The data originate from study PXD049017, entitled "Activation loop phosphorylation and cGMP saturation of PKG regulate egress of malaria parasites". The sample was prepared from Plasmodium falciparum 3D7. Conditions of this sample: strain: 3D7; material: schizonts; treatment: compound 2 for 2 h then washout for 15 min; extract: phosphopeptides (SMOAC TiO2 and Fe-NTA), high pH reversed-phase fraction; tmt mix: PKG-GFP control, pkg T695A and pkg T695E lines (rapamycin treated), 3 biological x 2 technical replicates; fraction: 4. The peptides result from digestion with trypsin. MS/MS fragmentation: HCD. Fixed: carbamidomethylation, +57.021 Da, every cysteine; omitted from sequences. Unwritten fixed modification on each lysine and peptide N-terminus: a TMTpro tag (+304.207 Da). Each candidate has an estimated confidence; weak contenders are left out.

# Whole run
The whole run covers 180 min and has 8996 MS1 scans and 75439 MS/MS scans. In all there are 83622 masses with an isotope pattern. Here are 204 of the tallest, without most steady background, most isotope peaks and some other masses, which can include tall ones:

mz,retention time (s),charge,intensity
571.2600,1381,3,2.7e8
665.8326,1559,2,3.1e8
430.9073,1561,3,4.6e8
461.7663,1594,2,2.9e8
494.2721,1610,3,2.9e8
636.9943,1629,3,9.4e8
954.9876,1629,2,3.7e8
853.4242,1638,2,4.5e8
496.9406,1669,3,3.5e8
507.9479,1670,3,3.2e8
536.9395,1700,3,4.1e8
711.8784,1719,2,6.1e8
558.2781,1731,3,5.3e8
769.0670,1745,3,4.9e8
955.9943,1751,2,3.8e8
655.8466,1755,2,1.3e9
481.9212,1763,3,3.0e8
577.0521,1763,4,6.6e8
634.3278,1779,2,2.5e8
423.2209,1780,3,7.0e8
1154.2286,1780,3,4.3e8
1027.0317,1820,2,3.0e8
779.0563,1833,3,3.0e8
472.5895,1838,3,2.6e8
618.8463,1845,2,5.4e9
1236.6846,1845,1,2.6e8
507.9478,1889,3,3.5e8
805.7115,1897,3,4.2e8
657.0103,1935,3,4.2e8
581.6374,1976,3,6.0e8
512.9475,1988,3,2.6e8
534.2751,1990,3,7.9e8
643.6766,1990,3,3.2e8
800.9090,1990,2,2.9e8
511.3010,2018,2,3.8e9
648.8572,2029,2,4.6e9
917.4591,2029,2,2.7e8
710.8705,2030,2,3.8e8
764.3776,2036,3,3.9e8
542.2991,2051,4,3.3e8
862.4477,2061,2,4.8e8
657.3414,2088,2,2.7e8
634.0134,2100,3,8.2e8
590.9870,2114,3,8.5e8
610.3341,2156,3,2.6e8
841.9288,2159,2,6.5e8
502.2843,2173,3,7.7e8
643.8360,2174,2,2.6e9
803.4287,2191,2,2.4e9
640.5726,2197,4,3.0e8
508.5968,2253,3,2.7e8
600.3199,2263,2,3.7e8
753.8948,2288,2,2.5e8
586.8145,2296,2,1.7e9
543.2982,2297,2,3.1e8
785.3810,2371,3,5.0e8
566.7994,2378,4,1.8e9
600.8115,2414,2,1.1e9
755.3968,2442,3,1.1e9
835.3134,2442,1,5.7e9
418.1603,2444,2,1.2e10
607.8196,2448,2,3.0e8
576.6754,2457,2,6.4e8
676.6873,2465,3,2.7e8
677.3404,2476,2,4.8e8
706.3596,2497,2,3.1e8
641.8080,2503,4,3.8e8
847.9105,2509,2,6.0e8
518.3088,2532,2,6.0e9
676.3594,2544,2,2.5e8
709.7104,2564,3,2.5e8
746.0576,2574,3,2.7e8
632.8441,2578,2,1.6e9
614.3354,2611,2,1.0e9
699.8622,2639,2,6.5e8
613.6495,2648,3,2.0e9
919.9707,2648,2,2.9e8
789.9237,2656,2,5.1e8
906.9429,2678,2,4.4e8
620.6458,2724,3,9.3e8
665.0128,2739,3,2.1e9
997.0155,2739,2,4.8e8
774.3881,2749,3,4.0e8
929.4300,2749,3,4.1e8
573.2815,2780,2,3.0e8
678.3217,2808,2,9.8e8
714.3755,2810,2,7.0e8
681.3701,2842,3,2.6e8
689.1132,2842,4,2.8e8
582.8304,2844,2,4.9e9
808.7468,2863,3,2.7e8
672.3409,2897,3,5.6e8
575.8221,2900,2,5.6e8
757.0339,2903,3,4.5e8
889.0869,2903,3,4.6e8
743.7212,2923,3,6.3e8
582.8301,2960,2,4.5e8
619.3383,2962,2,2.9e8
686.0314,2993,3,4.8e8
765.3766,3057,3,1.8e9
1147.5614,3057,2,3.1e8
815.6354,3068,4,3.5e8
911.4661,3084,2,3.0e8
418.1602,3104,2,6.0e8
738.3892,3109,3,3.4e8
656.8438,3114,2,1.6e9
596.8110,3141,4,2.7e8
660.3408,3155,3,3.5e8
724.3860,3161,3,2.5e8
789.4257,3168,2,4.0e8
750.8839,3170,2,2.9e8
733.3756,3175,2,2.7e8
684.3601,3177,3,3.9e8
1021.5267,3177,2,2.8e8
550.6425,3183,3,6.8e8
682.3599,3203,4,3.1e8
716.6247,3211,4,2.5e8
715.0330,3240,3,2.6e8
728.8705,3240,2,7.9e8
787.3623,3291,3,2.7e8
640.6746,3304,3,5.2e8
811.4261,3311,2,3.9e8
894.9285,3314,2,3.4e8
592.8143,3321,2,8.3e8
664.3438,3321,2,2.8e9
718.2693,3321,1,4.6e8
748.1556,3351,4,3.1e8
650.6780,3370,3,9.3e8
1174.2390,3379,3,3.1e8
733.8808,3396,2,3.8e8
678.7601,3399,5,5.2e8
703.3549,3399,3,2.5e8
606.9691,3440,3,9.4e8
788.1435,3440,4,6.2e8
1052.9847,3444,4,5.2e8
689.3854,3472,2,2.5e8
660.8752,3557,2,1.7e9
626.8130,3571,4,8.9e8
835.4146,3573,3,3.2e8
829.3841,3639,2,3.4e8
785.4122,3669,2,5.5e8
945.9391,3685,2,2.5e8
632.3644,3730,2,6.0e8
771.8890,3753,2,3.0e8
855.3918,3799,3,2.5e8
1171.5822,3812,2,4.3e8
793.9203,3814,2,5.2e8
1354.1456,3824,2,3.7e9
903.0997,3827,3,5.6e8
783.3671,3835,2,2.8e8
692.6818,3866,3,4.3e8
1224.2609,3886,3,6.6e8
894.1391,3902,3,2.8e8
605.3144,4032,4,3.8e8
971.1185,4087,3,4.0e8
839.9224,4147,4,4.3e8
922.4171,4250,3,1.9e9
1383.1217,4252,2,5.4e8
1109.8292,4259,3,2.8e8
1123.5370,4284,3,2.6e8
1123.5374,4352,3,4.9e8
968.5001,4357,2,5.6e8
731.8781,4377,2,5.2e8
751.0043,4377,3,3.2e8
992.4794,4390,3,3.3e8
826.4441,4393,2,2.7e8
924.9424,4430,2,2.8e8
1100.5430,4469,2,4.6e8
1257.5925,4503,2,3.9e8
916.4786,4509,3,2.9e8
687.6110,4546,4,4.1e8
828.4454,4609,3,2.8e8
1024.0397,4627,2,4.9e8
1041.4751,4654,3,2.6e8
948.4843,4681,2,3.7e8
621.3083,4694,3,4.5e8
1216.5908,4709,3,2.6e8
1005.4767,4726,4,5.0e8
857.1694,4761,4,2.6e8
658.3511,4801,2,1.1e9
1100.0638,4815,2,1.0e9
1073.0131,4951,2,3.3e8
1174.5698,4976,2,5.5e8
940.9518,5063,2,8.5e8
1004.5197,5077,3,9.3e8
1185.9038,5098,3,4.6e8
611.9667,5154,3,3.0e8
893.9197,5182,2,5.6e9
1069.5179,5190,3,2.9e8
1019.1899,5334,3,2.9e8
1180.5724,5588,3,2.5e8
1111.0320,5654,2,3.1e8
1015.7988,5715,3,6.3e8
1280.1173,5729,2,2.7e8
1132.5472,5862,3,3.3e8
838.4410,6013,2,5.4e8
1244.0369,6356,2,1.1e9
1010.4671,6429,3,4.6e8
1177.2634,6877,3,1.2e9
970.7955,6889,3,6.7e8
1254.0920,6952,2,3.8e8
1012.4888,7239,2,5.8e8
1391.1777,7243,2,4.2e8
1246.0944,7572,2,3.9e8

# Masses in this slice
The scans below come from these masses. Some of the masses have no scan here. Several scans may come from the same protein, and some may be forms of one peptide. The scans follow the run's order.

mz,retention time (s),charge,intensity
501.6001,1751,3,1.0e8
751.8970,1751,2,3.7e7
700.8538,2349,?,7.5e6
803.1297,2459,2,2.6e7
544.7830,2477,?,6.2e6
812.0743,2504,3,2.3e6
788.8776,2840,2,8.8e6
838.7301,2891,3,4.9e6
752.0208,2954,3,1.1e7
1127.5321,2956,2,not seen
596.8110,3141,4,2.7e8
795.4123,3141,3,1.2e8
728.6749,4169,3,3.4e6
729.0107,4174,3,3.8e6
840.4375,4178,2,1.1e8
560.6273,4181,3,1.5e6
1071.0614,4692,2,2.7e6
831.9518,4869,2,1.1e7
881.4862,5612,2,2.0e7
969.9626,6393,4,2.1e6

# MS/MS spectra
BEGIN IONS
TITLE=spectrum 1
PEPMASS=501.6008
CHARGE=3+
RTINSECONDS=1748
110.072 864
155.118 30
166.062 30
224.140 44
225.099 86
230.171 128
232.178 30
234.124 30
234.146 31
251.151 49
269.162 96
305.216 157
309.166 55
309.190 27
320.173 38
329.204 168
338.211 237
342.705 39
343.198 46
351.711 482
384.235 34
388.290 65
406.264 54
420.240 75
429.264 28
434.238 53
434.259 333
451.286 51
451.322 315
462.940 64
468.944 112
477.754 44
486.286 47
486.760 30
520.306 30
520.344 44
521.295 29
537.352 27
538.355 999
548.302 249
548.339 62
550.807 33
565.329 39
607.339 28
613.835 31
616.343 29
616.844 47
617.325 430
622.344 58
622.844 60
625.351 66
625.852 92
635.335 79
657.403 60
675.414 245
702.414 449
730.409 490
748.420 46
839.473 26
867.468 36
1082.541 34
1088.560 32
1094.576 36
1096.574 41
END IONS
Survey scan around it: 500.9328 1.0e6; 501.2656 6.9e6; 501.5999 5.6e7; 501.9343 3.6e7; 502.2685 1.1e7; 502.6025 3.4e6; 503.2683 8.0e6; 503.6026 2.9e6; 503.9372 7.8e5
Proposed peptide: ENS[Phospho]LHSK 99%
Ion assignments: y(2) at 538.355; imm H at 110.072; b(4)-H3PO4 at 730.409; b(3)-H3PO4 at 617.325; b(1) at 434.259; y(1) at 451.322; b(2) at 548.302; y(3) at 675.414; y(3)++ at 338.211; y(3)-H2O++ at 329.204; intact tag at 305.216; p-H3PO4+++ at 468.944; int HS at 225.099; y(3)-H2O at 657.403; a(1) at 406.264; b(5)-H3PO4++ at 434.238; int LH at 251.151; y(6)-H3PO4++ at 486.286; b(6)-H3PO4++ at 477.754; y(2)-H2O at 520.344; b(5)-H3PO4 at 867.468; a(2) at 520.306; y(5)-H3PO4++ at 429.264

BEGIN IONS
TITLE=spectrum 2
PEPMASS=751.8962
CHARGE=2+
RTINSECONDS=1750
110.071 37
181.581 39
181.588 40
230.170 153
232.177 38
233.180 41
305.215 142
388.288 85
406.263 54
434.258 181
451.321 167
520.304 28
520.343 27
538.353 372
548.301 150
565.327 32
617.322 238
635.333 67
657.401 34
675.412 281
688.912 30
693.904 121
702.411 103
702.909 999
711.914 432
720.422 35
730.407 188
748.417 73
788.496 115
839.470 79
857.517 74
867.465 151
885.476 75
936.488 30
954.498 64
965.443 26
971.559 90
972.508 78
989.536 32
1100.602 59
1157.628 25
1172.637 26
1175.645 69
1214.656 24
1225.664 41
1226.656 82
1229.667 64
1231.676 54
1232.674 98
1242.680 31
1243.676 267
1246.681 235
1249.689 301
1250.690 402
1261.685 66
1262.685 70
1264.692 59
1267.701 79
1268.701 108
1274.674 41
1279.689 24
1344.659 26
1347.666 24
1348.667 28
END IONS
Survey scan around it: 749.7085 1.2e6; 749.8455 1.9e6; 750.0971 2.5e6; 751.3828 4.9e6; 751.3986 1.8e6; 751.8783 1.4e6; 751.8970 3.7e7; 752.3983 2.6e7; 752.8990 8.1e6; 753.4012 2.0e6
Same neutral mass as scan 1, in a different charge state and at about the same time. The peaks in common include scan 1's b(1), b(2), y(1), y(2) and y(3).
Proposed peptide: ENS[Phospho]LHSK 99%
Ion assignments: p-H3PO4++ at 702.909; y(2) at 538.353; y(3) at 675.412; b(3)-H3PO4 at 617.322; b(4)-H3PO4 at 730.407; b(1) at 434.258; y(1) at 451.321; b(5)-H3PO4 at 867.465; b(2) at 548.301; intact tag at 305.215; y(4) at 788.496; y(6)-H3PO4 at 971.559; y(5)-H3PO4 at 857.517; b(6)-H3PO4 at 954.498; a(1) at 406.263; imm H at 110.071; y(3)-H2O at 657.401; a(2) at 520.304; y(2)-H2O at 520.343; b(5) at 965.443

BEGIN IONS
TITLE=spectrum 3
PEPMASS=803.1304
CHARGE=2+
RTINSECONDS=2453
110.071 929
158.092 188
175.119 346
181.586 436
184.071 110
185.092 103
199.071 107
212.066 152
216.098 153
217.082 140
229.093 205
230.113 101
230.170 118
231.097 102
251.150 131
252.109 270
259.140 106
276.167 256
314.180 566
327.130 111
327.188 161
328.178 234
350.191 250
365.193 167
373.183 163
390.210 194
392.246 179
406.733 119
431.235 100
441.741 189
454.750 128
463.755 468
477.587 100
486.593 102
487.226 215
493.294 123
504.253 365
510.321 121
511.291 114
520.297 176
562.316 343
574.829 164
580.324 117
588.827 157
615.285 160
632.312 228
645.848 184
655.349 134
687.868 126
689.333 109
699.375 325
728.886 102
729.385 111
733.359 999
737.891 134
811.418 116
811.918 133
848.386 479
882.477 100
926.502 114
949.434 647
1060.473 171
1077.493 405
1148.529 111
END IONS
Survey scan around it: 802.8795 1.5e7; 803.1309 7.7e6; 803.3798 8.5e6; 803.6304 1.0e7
Proposed peptide: no peptide assigned

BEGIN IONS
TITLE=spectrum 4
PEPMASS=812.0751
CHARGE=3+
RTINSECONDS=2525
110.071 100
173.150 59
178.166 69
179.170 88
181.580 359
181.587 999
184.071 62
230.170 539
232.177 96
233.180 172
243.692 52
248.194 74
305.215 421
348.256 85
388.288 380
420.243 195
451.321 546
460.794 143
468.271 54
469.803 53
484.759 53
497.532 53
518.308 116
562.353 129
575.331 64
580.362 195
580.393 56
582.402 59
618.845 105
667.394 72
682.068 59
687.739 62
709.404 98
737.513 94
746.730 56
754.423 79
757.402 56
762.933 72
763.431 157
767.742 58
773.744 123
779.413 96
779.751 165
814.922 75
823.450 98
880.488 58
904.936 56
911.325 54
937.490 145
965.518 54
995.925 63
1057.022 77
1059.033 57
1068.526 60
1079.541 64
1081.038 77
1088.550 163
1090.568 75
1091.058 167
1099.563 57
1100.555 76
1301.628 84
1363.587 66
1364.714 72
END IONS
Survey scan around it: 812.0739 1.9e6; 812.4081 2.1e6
Proposed peptide: KNS[Phospho]DNSYNNEEK 99%
Ion assignments: y(1) at 451.321; intact tag at 305.215; y(2) at 580.362; p-H3PO4+++ 13C at 779.751; y(5) at 937.490; b(3)-H3PO4++ at 460.794; y(2)-H2O at 562.353; b(4)-H3PO4++ at 518.308; b(6)-H3PO4++ at 618.845; y(4) at 823.450; y(3) at 709.404; p-H3PO4+++ at 779.413; b(1) at 737.513; y(8) at 1301.628; y(6) at 1100.555; b(5)-H3PO4++ at 575.331; b(8)-H3PO4++ at 757.402

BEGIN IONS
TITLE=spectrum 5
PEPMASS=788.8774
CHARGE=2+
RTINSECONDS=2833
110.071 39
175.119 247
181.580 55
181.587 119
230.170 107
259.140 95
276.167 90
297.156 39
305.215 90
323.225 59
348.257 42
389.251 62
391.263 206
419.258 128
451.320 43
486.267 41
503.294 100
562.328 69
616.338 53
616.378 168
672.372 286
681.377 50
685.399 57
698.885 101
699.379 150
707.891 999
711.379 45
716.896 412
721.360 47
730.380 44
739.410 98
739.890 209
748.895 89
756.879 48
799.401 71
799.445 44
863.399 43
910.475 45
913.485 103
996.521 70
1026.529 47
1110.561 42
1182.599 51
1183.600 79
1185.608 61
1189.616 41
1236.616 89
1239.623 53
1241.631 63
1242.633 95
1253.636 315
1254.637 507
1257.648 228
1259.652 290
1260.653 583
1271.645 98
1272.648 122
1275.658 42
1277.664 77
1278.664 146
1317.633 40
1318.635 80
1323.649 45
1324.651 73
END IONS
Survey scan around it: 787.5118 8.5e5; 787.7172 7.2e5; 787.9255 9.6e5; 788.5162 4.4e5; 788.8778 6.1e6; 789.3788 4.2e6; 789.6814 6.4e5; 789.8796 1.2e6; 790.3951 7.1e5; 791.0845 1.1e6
Proposed peptide: NM[Oxidation]NNS[Phospho]LNLTR 99%
Ion assignments: y(1) at 175.119; p-H3PO4++ at 739.890; a(1) at 391.263; y(5) at 616.378; b(1) at 419.258; y(8)-H3PO4 at 913.485; y(4) at 503.294; y(2)-NH3 at 259.140; intact tag at 305.215; y(2) at 276.167; y(3) at 389.251; y(6)-H3PO4 at 685.399; b(3)-CH4SO at 616.338; p-CH4SO++ at 756.879; b(4)-CH4SO at 730.380; y(7)-H3PO4 at 799.445; b(5)-H3PO4 at 863.399; y(4)-NH3 at 486.267

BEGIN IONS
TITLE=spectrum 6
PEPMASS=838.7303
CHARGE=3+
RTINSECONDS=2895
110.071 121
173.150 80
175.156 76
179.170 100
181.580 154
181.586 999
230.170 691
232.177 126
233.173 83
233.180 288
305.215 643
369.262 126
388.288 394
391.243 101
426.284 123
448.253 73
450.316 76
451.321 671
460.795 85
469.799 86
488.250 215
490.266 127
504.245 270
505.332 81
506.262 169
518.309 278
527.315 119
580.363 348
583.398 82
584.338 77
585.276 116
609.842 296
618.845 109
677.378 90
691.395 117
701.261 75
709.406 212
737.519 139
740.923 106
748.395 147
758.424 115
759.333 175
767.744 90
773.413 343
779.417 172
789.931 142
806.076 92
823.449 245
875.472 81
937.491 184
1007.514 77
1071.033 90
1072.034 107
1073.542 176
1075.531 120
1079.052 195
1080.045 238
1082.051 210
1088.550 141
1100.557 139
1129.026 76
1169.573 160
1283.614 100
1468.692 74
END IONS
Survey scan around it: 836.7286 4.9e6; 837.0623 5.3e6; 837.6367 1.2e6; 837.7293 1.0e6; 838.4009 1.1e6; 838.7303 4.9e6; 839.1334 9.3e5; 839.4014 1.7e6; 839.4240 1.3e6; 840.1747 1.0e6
Compared with scan 4, this peptide measures about 79.97 Da heavier. Shared peaks include that scan's b(1), y(1), y(2), y(3), y(4), y(5) and y(6).
Proposed peptide: KNS[Phospho]DNS[Phospho]YNNEEK 70%; else KNSDNS[Phospho]Y[Phospho]NNEEK 20%; else KNS[Phospho]DNSY[Phospho]NNEEK 5%
Ion assignments for the first candidate: y(1) at 451.321; intact tag at 305.215; y(2) at 580.363; b(4)-H3PO4++ at 518.309; y(4) at 823.449; y(3) at 709.406; y(5) at 937.491; y(7)-H3PO4 at 1169.573; b(1) at 737.519; y(6) at 1100.557; b(1)++ at 369.262; b(2)++ at 426.284; y(3)-H2O at 691.395; y(8)-H3PO4 at 1283.614; p-H3PO4+++ at 806.076; b(3)-H3PO4++ at 460.795

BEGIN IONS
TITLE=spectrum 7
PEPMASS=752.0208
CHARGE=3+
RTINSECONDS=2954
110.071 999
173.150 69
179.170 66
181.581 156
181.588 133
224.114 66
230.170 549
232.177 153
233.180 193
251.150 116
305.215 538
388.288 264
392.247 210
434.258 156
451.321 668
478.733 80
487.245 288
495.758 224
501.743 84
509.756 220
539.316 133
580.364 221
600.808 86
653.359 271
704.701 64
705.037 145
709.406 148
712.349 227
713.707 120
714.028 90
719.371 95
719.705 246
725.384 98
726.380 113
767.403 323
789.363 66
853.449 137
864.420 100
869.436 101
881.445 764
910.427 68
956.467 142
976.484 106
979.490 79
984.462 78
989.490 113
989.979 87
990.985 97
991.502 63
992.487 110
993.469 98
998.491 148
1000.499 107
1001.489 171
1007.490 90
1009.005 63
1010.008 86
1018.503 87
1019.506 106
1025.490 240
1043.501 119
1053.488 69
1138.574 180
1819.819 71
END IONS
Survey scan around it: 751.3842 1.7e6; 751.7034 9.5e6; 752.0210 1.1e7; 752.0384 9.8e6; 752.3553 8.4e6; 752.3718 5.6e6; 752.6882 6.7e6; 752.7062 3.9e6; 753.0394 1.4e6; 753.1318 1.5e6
Proposed peptide: SFNNNHLS[Phospho]SCEEK 99%
Ion assignments: imm H at 110.071; b(5) at 881.445; y(1) at 451.321; intact tag at 305.215; b(4) at 767.403; b(3) at 653.359; y(6)-H3PO4 at 1025.490; y(2) at 580.364; b(6)++ at 509.756; b(1) at 392.247; y(7)-H3PO4 at 1138.574; y(3) at 709.406; y(5) at 956.467; a(5) at 853.449; b(2) at 539.316; int HL at 251.150; b(6)-H2O at 1000.499; b(6) 13C at 1019.506; y(4) at 869.436; b(5)-NH3 at 864.420; b(6) at 1018.503; b(8)-H3PO4++ at 600.808

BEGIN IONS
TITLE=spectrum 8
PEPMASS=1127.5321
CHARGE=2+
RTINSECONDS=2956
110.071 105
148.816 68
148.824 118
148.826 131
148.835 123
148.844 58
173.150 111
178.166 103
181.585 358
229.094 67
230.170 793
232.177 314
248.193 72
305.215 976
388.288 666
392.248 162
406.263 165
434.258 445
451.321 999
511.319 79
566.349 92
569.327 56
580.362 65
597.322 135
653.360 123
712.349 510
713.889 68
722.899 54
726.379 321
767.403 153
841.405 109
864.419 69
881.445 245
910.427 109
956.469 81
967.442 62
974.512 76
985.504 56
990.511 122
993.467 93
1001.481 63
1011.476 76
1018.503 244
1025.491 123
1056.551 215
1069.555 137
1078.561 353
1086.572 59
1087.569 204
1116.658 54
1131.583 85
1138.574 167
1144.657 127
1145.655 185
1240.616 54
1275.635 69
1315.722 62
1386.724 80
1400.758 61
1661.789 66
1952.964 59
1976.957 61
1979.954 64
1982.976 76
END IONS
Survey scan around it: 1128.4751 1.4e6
Same neutral mass as scan 7, in a different charge state and at about the same time. Shared peaks include scan 7's b(1), b(3), b(4), b(5), b(6), y(1), y(2) and y(5).
Proposed peptide: SFNNNHLS[Phospho]SCEEK 95%
Ion assignments: y(1) at 451.321; intact tag at 305.215; b(5) at 881.445; b(6) at 1018.503; y(7)-H3PO4 at 1138.574; b(1) at 392.248; b(4) at 767.403; y(6)-H3PO4 at 1025.491; b(3) at 653.360; a(6) at 990.511; imm H at 110.071; b(7) at 1131.583; y(5) at 956.469; a(2) at 511.319; b(5)-NH3 at 864.419; y(8)-H3PO4 at 1275.635; y(2) at 580.362; b(6)-NH3 at 1001.481

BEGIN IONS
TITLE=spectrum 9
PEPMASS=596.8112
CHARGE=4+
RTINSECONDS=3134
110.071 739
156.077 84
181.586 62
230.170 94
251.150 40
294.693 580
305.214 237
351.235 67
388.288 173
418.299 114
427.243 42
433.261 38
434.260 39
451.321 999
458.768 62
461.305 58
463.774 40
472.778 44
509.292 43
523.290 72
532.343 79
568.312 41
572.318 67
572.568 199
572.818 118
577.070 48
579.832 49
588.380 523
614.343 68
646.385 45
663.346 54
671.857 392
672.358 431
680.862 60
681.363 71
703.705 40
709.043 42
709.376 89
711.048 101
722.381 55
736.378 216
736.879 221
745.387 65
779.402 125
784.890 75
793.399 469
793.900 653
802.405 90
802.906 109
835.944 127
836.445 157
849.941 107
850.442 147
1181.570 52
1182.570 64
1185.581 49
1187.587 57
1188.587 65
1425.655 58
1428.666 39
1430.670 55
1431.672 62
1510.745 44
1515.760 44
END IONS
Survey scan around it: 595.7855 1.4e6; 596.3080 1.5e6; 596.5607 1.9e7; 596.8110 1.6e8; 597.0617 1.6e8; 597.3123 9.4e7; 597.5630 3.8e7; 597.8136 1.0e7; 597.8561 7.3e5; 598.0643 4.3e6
Proposed peptide: LNNNRELS[Phospho]DENLHK 99%
Ion assignments: y(1) at 451.321; imm H at 110.071; b(11)-H3PO4++ 13C at 793.900; y(2)++ at 294.693; y(2) at 588.380; b(11)-H3PO4++ at 793.399; b(9)-H3PO4++ 13C at 672.358; b(9)-H3PO4++ at 671.857; intact tag at 305.214; b(10)-H3PO4++ 13C at 736.879; b(10)-H3PO4++ at 736.378; b(12)-H3PO4++ 13C at 850.442; b(1) at 418.299; b(12)-H3PO4++ at 849.941; b(2) at 532.343; b(6)++ at 523.290; b(8)-H3PO4++ at 614.343; y(3)++ at 351.235; p-H3PO4++++ at 572.318; b(5)++ at 458.768; b(7)++ at 579.832; b(3) at 646.385; y(5)++ at 472.778; int LH at 251.150; y(5)-H2O++ at 463.774

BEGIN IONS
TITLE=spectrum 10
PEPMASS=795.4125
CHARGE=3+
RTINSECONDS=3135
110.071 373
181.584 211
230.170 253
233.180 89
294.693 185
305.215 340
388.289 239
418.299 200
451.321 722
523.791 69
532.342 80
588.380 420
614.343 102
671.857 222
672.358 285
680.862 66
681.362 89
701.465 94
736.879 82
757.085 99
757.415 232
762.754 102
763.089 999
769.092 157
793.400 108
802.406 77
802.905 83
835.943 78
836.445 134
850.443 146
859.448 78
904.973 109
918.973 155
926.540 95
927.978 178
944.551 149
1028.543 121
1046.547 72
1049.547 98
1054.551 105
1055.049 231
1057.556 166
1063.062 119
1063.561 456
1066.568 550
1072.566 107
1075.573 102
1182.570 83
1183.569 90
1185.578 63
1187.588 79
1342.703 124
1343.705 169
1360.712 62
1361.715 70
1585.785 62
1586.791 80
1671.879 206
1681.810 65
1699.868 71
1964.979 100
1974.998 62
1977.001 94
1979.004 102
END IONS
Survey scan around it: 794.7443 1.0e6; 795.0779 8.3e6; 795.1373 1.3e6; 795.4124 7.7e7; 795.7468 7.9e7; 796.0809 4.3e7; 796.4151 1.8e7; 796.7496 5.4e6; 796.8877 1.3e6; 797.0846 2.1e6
Same neutral mass as scan 9, at another charge and at about the same time. The peaks in common include scan 9's b(1), b(2), y(1), y(2) and y(2)++.
Proposed peptide: LNNNRELS[Phospho]DENLHK 99%
Ion assignments: y(1) at 451.321; y(2) at 588.380; imm H at 110.071; intact tag at 305.215; b(9)-H3PO4++ 13C at 672.358; b(9)-H3PO4++ at 671.857; b(1) at 418.299; y(2)++ at 294.693; b(9)-H3PO4 13C at 1343.705; y(5) at 944.551; b(9)-H3PO4 at 1342.703; b(6)-NH3 at 1028.543; b(11)-H3PO4++ at 793.400; b(8)-H3PO4++ at 614.343; p-H3PO4+++ at 762.754; y(5)-H2O at 926.540; y(3) at 701.465; b(11)-H3PO4 13C at 1586.791; b(2) at 532.342; b(11)-H3PO4 at 1585.785

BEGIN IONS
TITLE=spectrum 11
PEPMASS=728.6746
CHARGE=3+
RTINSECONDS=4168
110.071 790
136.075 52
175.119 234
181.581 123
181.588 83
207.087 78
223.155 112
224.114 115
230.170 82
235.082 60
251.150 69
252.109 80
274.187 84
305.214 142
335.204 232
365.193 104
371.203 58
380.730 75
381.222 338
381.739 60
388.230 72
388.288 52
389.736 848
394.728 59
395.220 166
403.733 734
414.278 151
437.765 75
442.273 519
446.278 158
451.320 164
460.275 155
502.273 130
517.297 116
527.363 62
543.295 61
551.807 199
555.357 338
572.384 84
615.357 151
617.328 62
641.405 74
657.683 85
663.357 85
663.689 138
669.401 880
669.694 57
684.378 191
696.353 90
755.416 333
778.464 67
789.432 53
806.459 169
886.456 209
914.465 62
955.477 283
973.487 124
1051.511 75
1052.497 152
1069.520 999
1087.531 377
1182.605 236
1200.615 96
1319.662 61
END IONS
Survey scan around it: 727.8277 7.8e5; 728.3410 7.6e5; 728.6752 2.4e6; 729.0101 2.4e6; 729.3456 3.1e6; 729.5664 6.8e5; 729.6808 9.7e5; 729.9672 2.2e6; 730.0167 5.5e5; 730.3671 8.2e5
Proposed peptide: HLNHINS[Phospho]MAS[Phospho]LNNVR 99%
Ion assignments: b(3) at 669.401; imm H at 110.071; b(4)++ at 403.733; b(1) at 442.273; b(2) at 555.357; y(7)-H3PO4 at 755.416; y(1) at 175.119; b(3)++ at 335.204; y(8)-H3PO4 at 886.456; b(7)-H3PO4++ at 551.807; y(6)-H3PO4 at 684.378; b(4) at 806.459; b(4)-NH3++ at 395.220; b(5)++ at 460.275; a(1) at 414.278; y(5) at 615.357; intact tag at 305.214; y(4) at 502.273; b(6)++ at 517.297; int NH-CO at 224.114; int HI-CO at 223.155; int LNH at 365.193; y(2) at 274.187; int NH at 252.109; a(3) at 641.405; y(3) at 388.230; int HI at 251.150; a(4) at 778.464; a(2) at 527.363; b(8)-H3PO4++ at 617.328; b(4)-H2O++ at 394.728; y(3)-NH3 at 371.203; b(4)-NH3 at 789.432

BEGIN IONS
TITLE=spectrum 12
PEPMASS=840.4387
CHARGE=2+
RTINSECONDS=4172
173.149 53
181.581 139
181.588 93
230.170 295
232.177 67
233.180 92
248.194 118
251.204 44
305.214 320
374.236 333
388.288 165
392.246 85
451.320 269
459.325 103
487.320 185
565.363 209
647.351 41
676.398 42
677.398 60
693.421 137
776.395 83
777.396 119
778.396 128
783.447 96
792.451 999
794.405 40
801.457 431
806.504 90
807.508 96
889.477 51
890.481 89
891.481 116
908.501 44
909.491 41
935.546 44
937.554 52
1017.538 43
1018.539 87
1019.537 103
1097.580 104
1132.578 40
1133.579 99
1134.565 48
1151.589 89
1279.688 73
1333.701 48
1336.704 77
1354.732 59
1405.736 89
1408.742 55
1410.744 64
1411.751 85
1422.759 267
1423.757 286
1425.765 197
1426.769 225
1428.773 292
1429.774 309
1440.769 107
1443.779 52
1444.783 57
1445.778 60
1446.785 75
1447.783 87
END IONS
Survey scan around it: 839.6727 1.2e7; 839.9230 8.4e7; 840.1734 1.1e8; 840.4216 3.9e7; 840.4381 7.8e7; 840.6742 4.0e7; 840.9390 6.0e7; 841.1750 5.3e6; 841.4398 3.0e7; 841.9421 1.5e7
Proposed peptide: S[Phospho]ICELQNK 90%
Ion assignments: intact tag at 305.214; y(1) at 451.320; y(2) at 565.363; b(2)-H3PO4 at 487.320; y(3) at 693.421; y(4) at 806.504; b(4)-H3PO4 at 776.395; b(5)-H3PO4 at 889.477; y(5) at 935.546; b(6)-H3PO4 at 1017.538; y(3)-NH3 at 676.398; b(3)-H3PO4 at 647.351

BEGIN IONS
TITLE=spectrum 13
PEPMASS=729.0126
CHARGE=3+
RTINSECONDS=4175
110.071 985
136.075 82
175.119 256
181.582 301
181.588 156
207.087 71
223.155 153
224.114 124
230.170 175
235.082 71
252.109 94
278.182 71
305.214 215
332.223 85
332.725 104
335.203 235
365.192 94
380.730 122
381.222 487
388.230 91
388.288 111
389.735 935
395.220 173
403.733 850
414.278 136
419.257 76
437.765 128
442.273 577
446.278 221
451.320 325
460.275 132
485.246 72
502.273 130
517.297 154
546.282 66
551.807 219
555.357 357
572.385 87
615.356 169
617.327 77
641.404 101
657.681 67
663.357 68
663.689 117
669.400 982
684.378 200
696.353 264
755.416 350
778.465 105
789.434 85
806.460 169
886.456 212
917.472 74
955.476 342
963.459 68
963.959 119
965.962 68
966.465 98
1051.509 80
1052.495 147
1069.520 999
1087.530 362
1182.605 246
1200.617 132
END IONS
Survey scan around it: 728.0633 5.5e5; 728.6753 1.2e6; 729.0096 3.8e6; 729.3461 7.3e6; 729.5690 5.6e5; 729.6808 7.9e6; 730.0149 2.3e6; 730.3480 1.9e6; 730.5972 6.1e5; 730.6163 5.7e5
Proposed peptide: HLNHINS[Phospho]MAS[Phospho]LNNVR as its M+1 isotope 99%
Ion assignments: imm H at 110.071; b(3) at 669.400; b(4)++ at 403.733; b(1) at 442.273; b(2) at 555.357; y(7)-H3PO4 at 755.416; y(1) at 175.119; b(3)++ at 335.203; b(7)-H3PO4++ at 551.807; intact tag at 305.214; y(8)-H3PO4 at 886.456; y(6)-H3PO4 at 684.378; b(4)-NH3++ at 395.220; b(4) at 806.460; y(5) at 615.356; b(6)++ at 517.297; a(1) at 414.278; b(5)++ at 460.275; y(4) at 502.273; int NH-CO at 224.114; a(4) at 778.465; a(3) at 641.404; int NH at 252.109; int LNH at 365.192; y(3) at 388.230; b(4)-NH3 at 789.434; b(8)-H3PO4++ at 617.327; y(4)-NH3 at 485.246; b(2)++ at 278.182

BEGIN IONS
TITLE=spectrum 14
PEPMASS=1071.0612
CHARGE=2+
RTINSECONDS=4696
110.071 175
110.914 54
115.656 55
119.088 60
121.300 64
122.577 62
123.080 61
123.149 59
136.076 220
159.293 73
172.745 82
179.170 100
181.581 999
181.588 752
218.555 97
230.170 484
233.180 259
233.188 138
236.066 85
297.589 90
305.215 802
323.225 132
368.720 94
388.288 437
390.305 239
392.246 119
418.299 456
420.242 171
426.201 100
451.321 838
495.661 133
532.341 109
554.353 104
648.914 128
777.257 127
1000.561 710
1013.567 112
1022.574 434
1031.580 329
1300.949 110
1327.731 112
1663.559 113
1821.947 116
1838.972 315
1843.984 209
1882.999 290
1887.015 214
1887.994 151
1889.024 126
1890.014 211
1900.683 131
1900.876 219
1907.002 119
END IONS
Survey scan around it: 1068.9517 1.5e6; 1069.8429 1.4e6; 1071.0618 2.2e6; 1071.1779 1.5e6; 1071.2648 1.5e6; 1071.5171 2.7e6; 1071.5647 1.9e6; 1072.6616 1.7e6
Proposed peptide: unassigned

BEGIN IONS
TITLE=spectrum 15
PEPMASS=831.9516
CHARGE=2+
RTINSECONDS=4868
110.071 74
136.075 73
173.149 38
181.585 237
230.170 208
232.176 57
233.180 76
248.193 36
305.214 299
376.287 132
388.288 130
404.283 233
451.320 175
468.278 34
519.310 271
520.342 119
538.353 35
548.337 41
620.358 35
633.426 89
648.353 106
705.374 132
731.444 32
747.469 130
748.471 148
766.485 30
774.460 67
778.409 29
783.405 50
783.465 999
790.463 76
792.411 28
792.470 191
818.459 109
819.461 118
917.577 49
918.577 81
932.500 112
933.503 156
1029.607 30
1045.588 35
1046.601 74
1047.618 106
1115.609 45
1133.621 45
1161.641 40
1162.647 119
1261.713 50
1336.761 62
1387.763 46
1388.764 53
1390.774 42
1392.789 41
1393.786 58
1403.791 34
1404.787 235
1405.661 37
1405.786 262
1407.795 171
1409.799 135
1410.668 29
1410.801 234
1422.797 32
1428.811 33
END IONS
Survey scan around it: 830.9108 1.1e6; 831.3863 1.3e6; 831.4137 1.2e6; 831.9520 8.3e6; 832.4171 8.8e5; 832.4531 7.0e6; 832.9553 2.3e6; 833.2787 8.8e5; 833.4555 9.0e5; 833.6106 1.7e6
Proposed peptide: VDEGINIS[Phospho]K 99%
Ion assignments: intact tag at 305.214; b(2) at 519.310; b(1) at 404.283; y(1) at 451.320; a(1) at 376.287; b(4) at 705.374; y(4)-H3PO4 at 747.469; y(2)-H3PO4 at 520.342; b(6) at 932.500; b(5) at 818.459; b(3) at 648.353; y(3)-H3PO4 at 633.426; a(5) at 790.463; y(6)-H3PO4 at 917.577; y(8)-H3PO4 at 1161.641; a(3) at 620.358; b(7) at 1045.588

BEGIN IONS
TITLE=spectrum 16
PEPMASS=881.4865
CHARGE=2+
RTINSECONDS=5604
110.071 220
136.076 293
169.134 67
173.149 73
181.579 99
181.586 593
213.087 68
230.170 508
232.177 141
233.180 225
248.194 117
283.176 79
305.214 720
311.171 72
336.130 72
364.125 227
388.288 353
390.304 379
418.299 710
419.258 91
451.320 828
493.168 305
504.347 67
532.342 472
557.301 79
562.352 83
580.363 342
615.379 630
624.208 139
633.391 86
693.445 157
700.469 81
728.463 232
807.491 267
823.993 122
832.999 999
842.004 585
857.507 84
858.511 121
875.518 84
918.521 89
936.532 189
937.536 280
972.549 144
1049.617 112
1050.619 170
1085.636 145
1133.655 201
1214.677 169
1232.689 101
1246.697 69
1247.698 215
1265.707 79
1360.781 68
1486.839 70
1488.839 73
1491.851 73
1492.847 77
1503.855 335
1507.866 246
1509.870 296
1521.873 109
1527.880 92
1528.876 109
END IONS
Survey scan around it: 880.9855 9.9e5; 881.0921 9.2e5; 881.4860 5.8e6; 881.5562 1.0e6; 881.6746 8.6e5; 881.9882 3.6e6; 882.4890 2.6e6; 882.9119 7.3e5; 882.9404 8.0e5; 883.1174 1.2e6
Proposed peptide: INT[Phospho]IENLEK 99%
Ion assignments: y(1) at 451.320; intact tag at 305.214; b(1) at 418.299; b(3)-H3PO4 at 615.379; b(2) at 532.342; a(1) at 390.304; y(2) at 580.363; y(4) at 807.491; b(4)-H3PO4 at 728.463; y(5) at 936.532; y(3) at 693.445; y(6) at 1049.617; y(5)-H2O at 918.521; b(5)-H3PO4 at 857.507; y(2)-H2O at 562.352; y(8)-H3PO4 at 1246.697; a(2) at 504.347

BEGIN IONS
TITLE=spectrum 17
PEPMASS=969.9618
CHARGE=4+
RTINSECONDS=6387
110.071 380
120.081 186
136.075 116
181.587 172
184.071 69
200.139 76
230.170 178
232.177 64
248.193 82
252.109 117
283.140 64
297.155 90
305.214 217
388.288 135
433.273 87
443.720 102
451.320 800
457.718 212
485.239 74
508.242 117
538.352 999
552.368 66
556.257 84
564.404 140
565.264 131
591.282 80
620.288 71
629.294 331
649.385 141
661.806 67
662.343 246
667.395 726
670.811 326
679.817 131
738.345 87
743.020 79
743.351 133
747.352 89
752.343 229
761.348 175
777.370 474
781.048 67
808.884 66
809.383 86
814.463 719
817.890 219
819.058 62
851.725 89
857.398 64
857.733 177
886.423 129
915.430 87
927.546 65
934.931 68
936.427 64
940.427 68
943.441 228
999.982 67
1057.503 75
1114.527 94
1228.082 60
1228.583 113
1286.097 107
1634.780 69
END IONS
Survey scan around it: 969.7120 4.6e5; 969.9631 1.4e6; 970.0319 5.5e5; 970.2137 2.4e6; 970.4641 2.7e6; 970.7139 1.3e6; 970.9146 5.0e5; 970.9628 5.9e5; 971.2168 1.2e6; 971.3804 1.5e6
Proposed peptide: QNDDHTNQTYIHNINNLDDVS[Phospho]NLFESK 99%
Ion assignments: y(2) at 538.352; y(1) at 451.320; y(3) at 667.395; y(4) at 814.463; b(4) at 777.370; imm H at 110.071; b(8)++ at 629.294; b(9)-H2O++ at 670.811; b(3) at 662.343; b(10)-H2O++ at 752.343; b(13)++ at 943.441; b(11)++ at 817.890; intact tag at 305.214; b(5)++ at 457.718; imm F at 120.081; b(19)+++ 13C at 857.733; b(10)++ at 761.348; y(3)-H2O at 649.385; b(16)+++ 13C at 743.351; b(7)++ at 565.264; b(9)++ at 679.817; b(12)++ at 886.423; int HN at 252.109; b(6)++ at 508.242; imm Y at 136.075; b(18)++ 13C at 1228.583; b(1) at 433.273; b(11)-NH3++ at 809.383; b(7)-H2O++ at 556.257; b(12)+++ at 591.282; b(16)+++ at 743.020; b(8)-H2O++ at 620.288; b(11) at 1634.780; b(13)-NH3++ at 934.931; b(14)++ at 999.982; b(11)-H2O++ at 808.884; y(5) at 927.546; b(19)+++ at 857.398; b(18)+++ at 819.058; b(18)++ at 1228.082

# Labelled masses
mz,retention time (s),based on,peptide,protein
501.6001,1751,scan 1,ENS[Phospho]LHSK,"Autophagy-related protein 23, putative (Q8II97)"
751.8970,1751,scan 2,ENS[Phospho]LHSK,"Autophagy-related protein 23, putative (Q8II97)"
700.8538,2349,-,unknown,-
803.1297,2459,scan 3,unknown,-
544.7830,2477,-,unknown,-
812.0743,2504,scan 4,KNS[Phospho]DNSYNNEEK,"Autophagy-related protein 23, putative (Q8II97)"
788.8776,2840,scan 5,NM[Oxidation]NNS[Phospho]LNLTR,"Filament assembling protein, putative (Q8IAN2)"
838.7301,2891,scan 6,KNS[Phospho]DNS[Phospho]YNNEEK (site uncertain),"Autophagy-related protein 23, putative (Q8II97)"
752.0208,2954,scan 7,SFNNNHLS[Phospho]SCEEK,"Filament assembling protein, putative (Q8IAN2)"
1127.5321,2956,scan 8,SFNNNHLS[Phospho]SCEEK,"Filament assembling protein, putative (Q8IAN2)"
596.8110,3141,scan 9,LNNNRELS[Phospho]DENLHK,"Autophagy-related protein 23, putative (Q8II97)"
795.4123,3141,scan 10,LNNNRELS[Phospho]DENLHK,"Autophagy-related protein 23, putative (Q8II97)"
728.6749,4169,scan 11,HLNHINS[Phospho]MAS[Phospho]LNNVR,"Filament assembling protein, putative (Q8IAN2)"
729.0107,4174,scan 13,HLNHINS[Phospho]MAS[Phospho]LNNVR as its M+1 isotope,"Filament assembling protein, putative (Q8IAN2)"
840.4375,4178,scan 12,S[Phospho]ICELQNK,"Autophagy-related protein 23, putative (Q8II97)"
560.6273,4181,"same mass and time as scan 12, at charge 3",S[Phospho]ICELQNK,"Autophagy-related protein 23, putative (Q8II97)"
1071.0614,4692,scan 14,unknown,-
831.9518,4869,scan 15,VDEGINIS[Phospho]K,Uncharacterized protein (A0A146LZZ4)
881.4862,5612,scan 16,INT[Phospho]IENLEK,"Autophagy-related protein 23, putative (Q8II97)"
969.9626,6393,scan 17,QNDDHTNQTYIHNINNLDDVS[Phospho]NLFESK,Uncharacterized protein (A0A146LZZ4)

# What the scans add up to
- Scans 1, 2, 4, 6, 9, 10, 12 and 16: 5 peptides of Autophagy-related protein 23, putative (PF3D7_1126700, Q8II97). These scans cover residues 4-11, 167-175, 664-675, 690-696 and 763-776 of its 926 residues.
- Scans 5, 7, 8, 11 and 13: 3 peptides of Filament assembling protein, putative (PF3D7_0803200, Q8IAN2). These scans cover residues 36-48, 259-268 and 398-412 of its 728 residues.
- Scans 15 and 17: 2 peptides of Uncharacterized protein (PF3D7_0420600, A0A146LZZ4). These scans cover residues 176-184 and 476-502 of its 593 residues.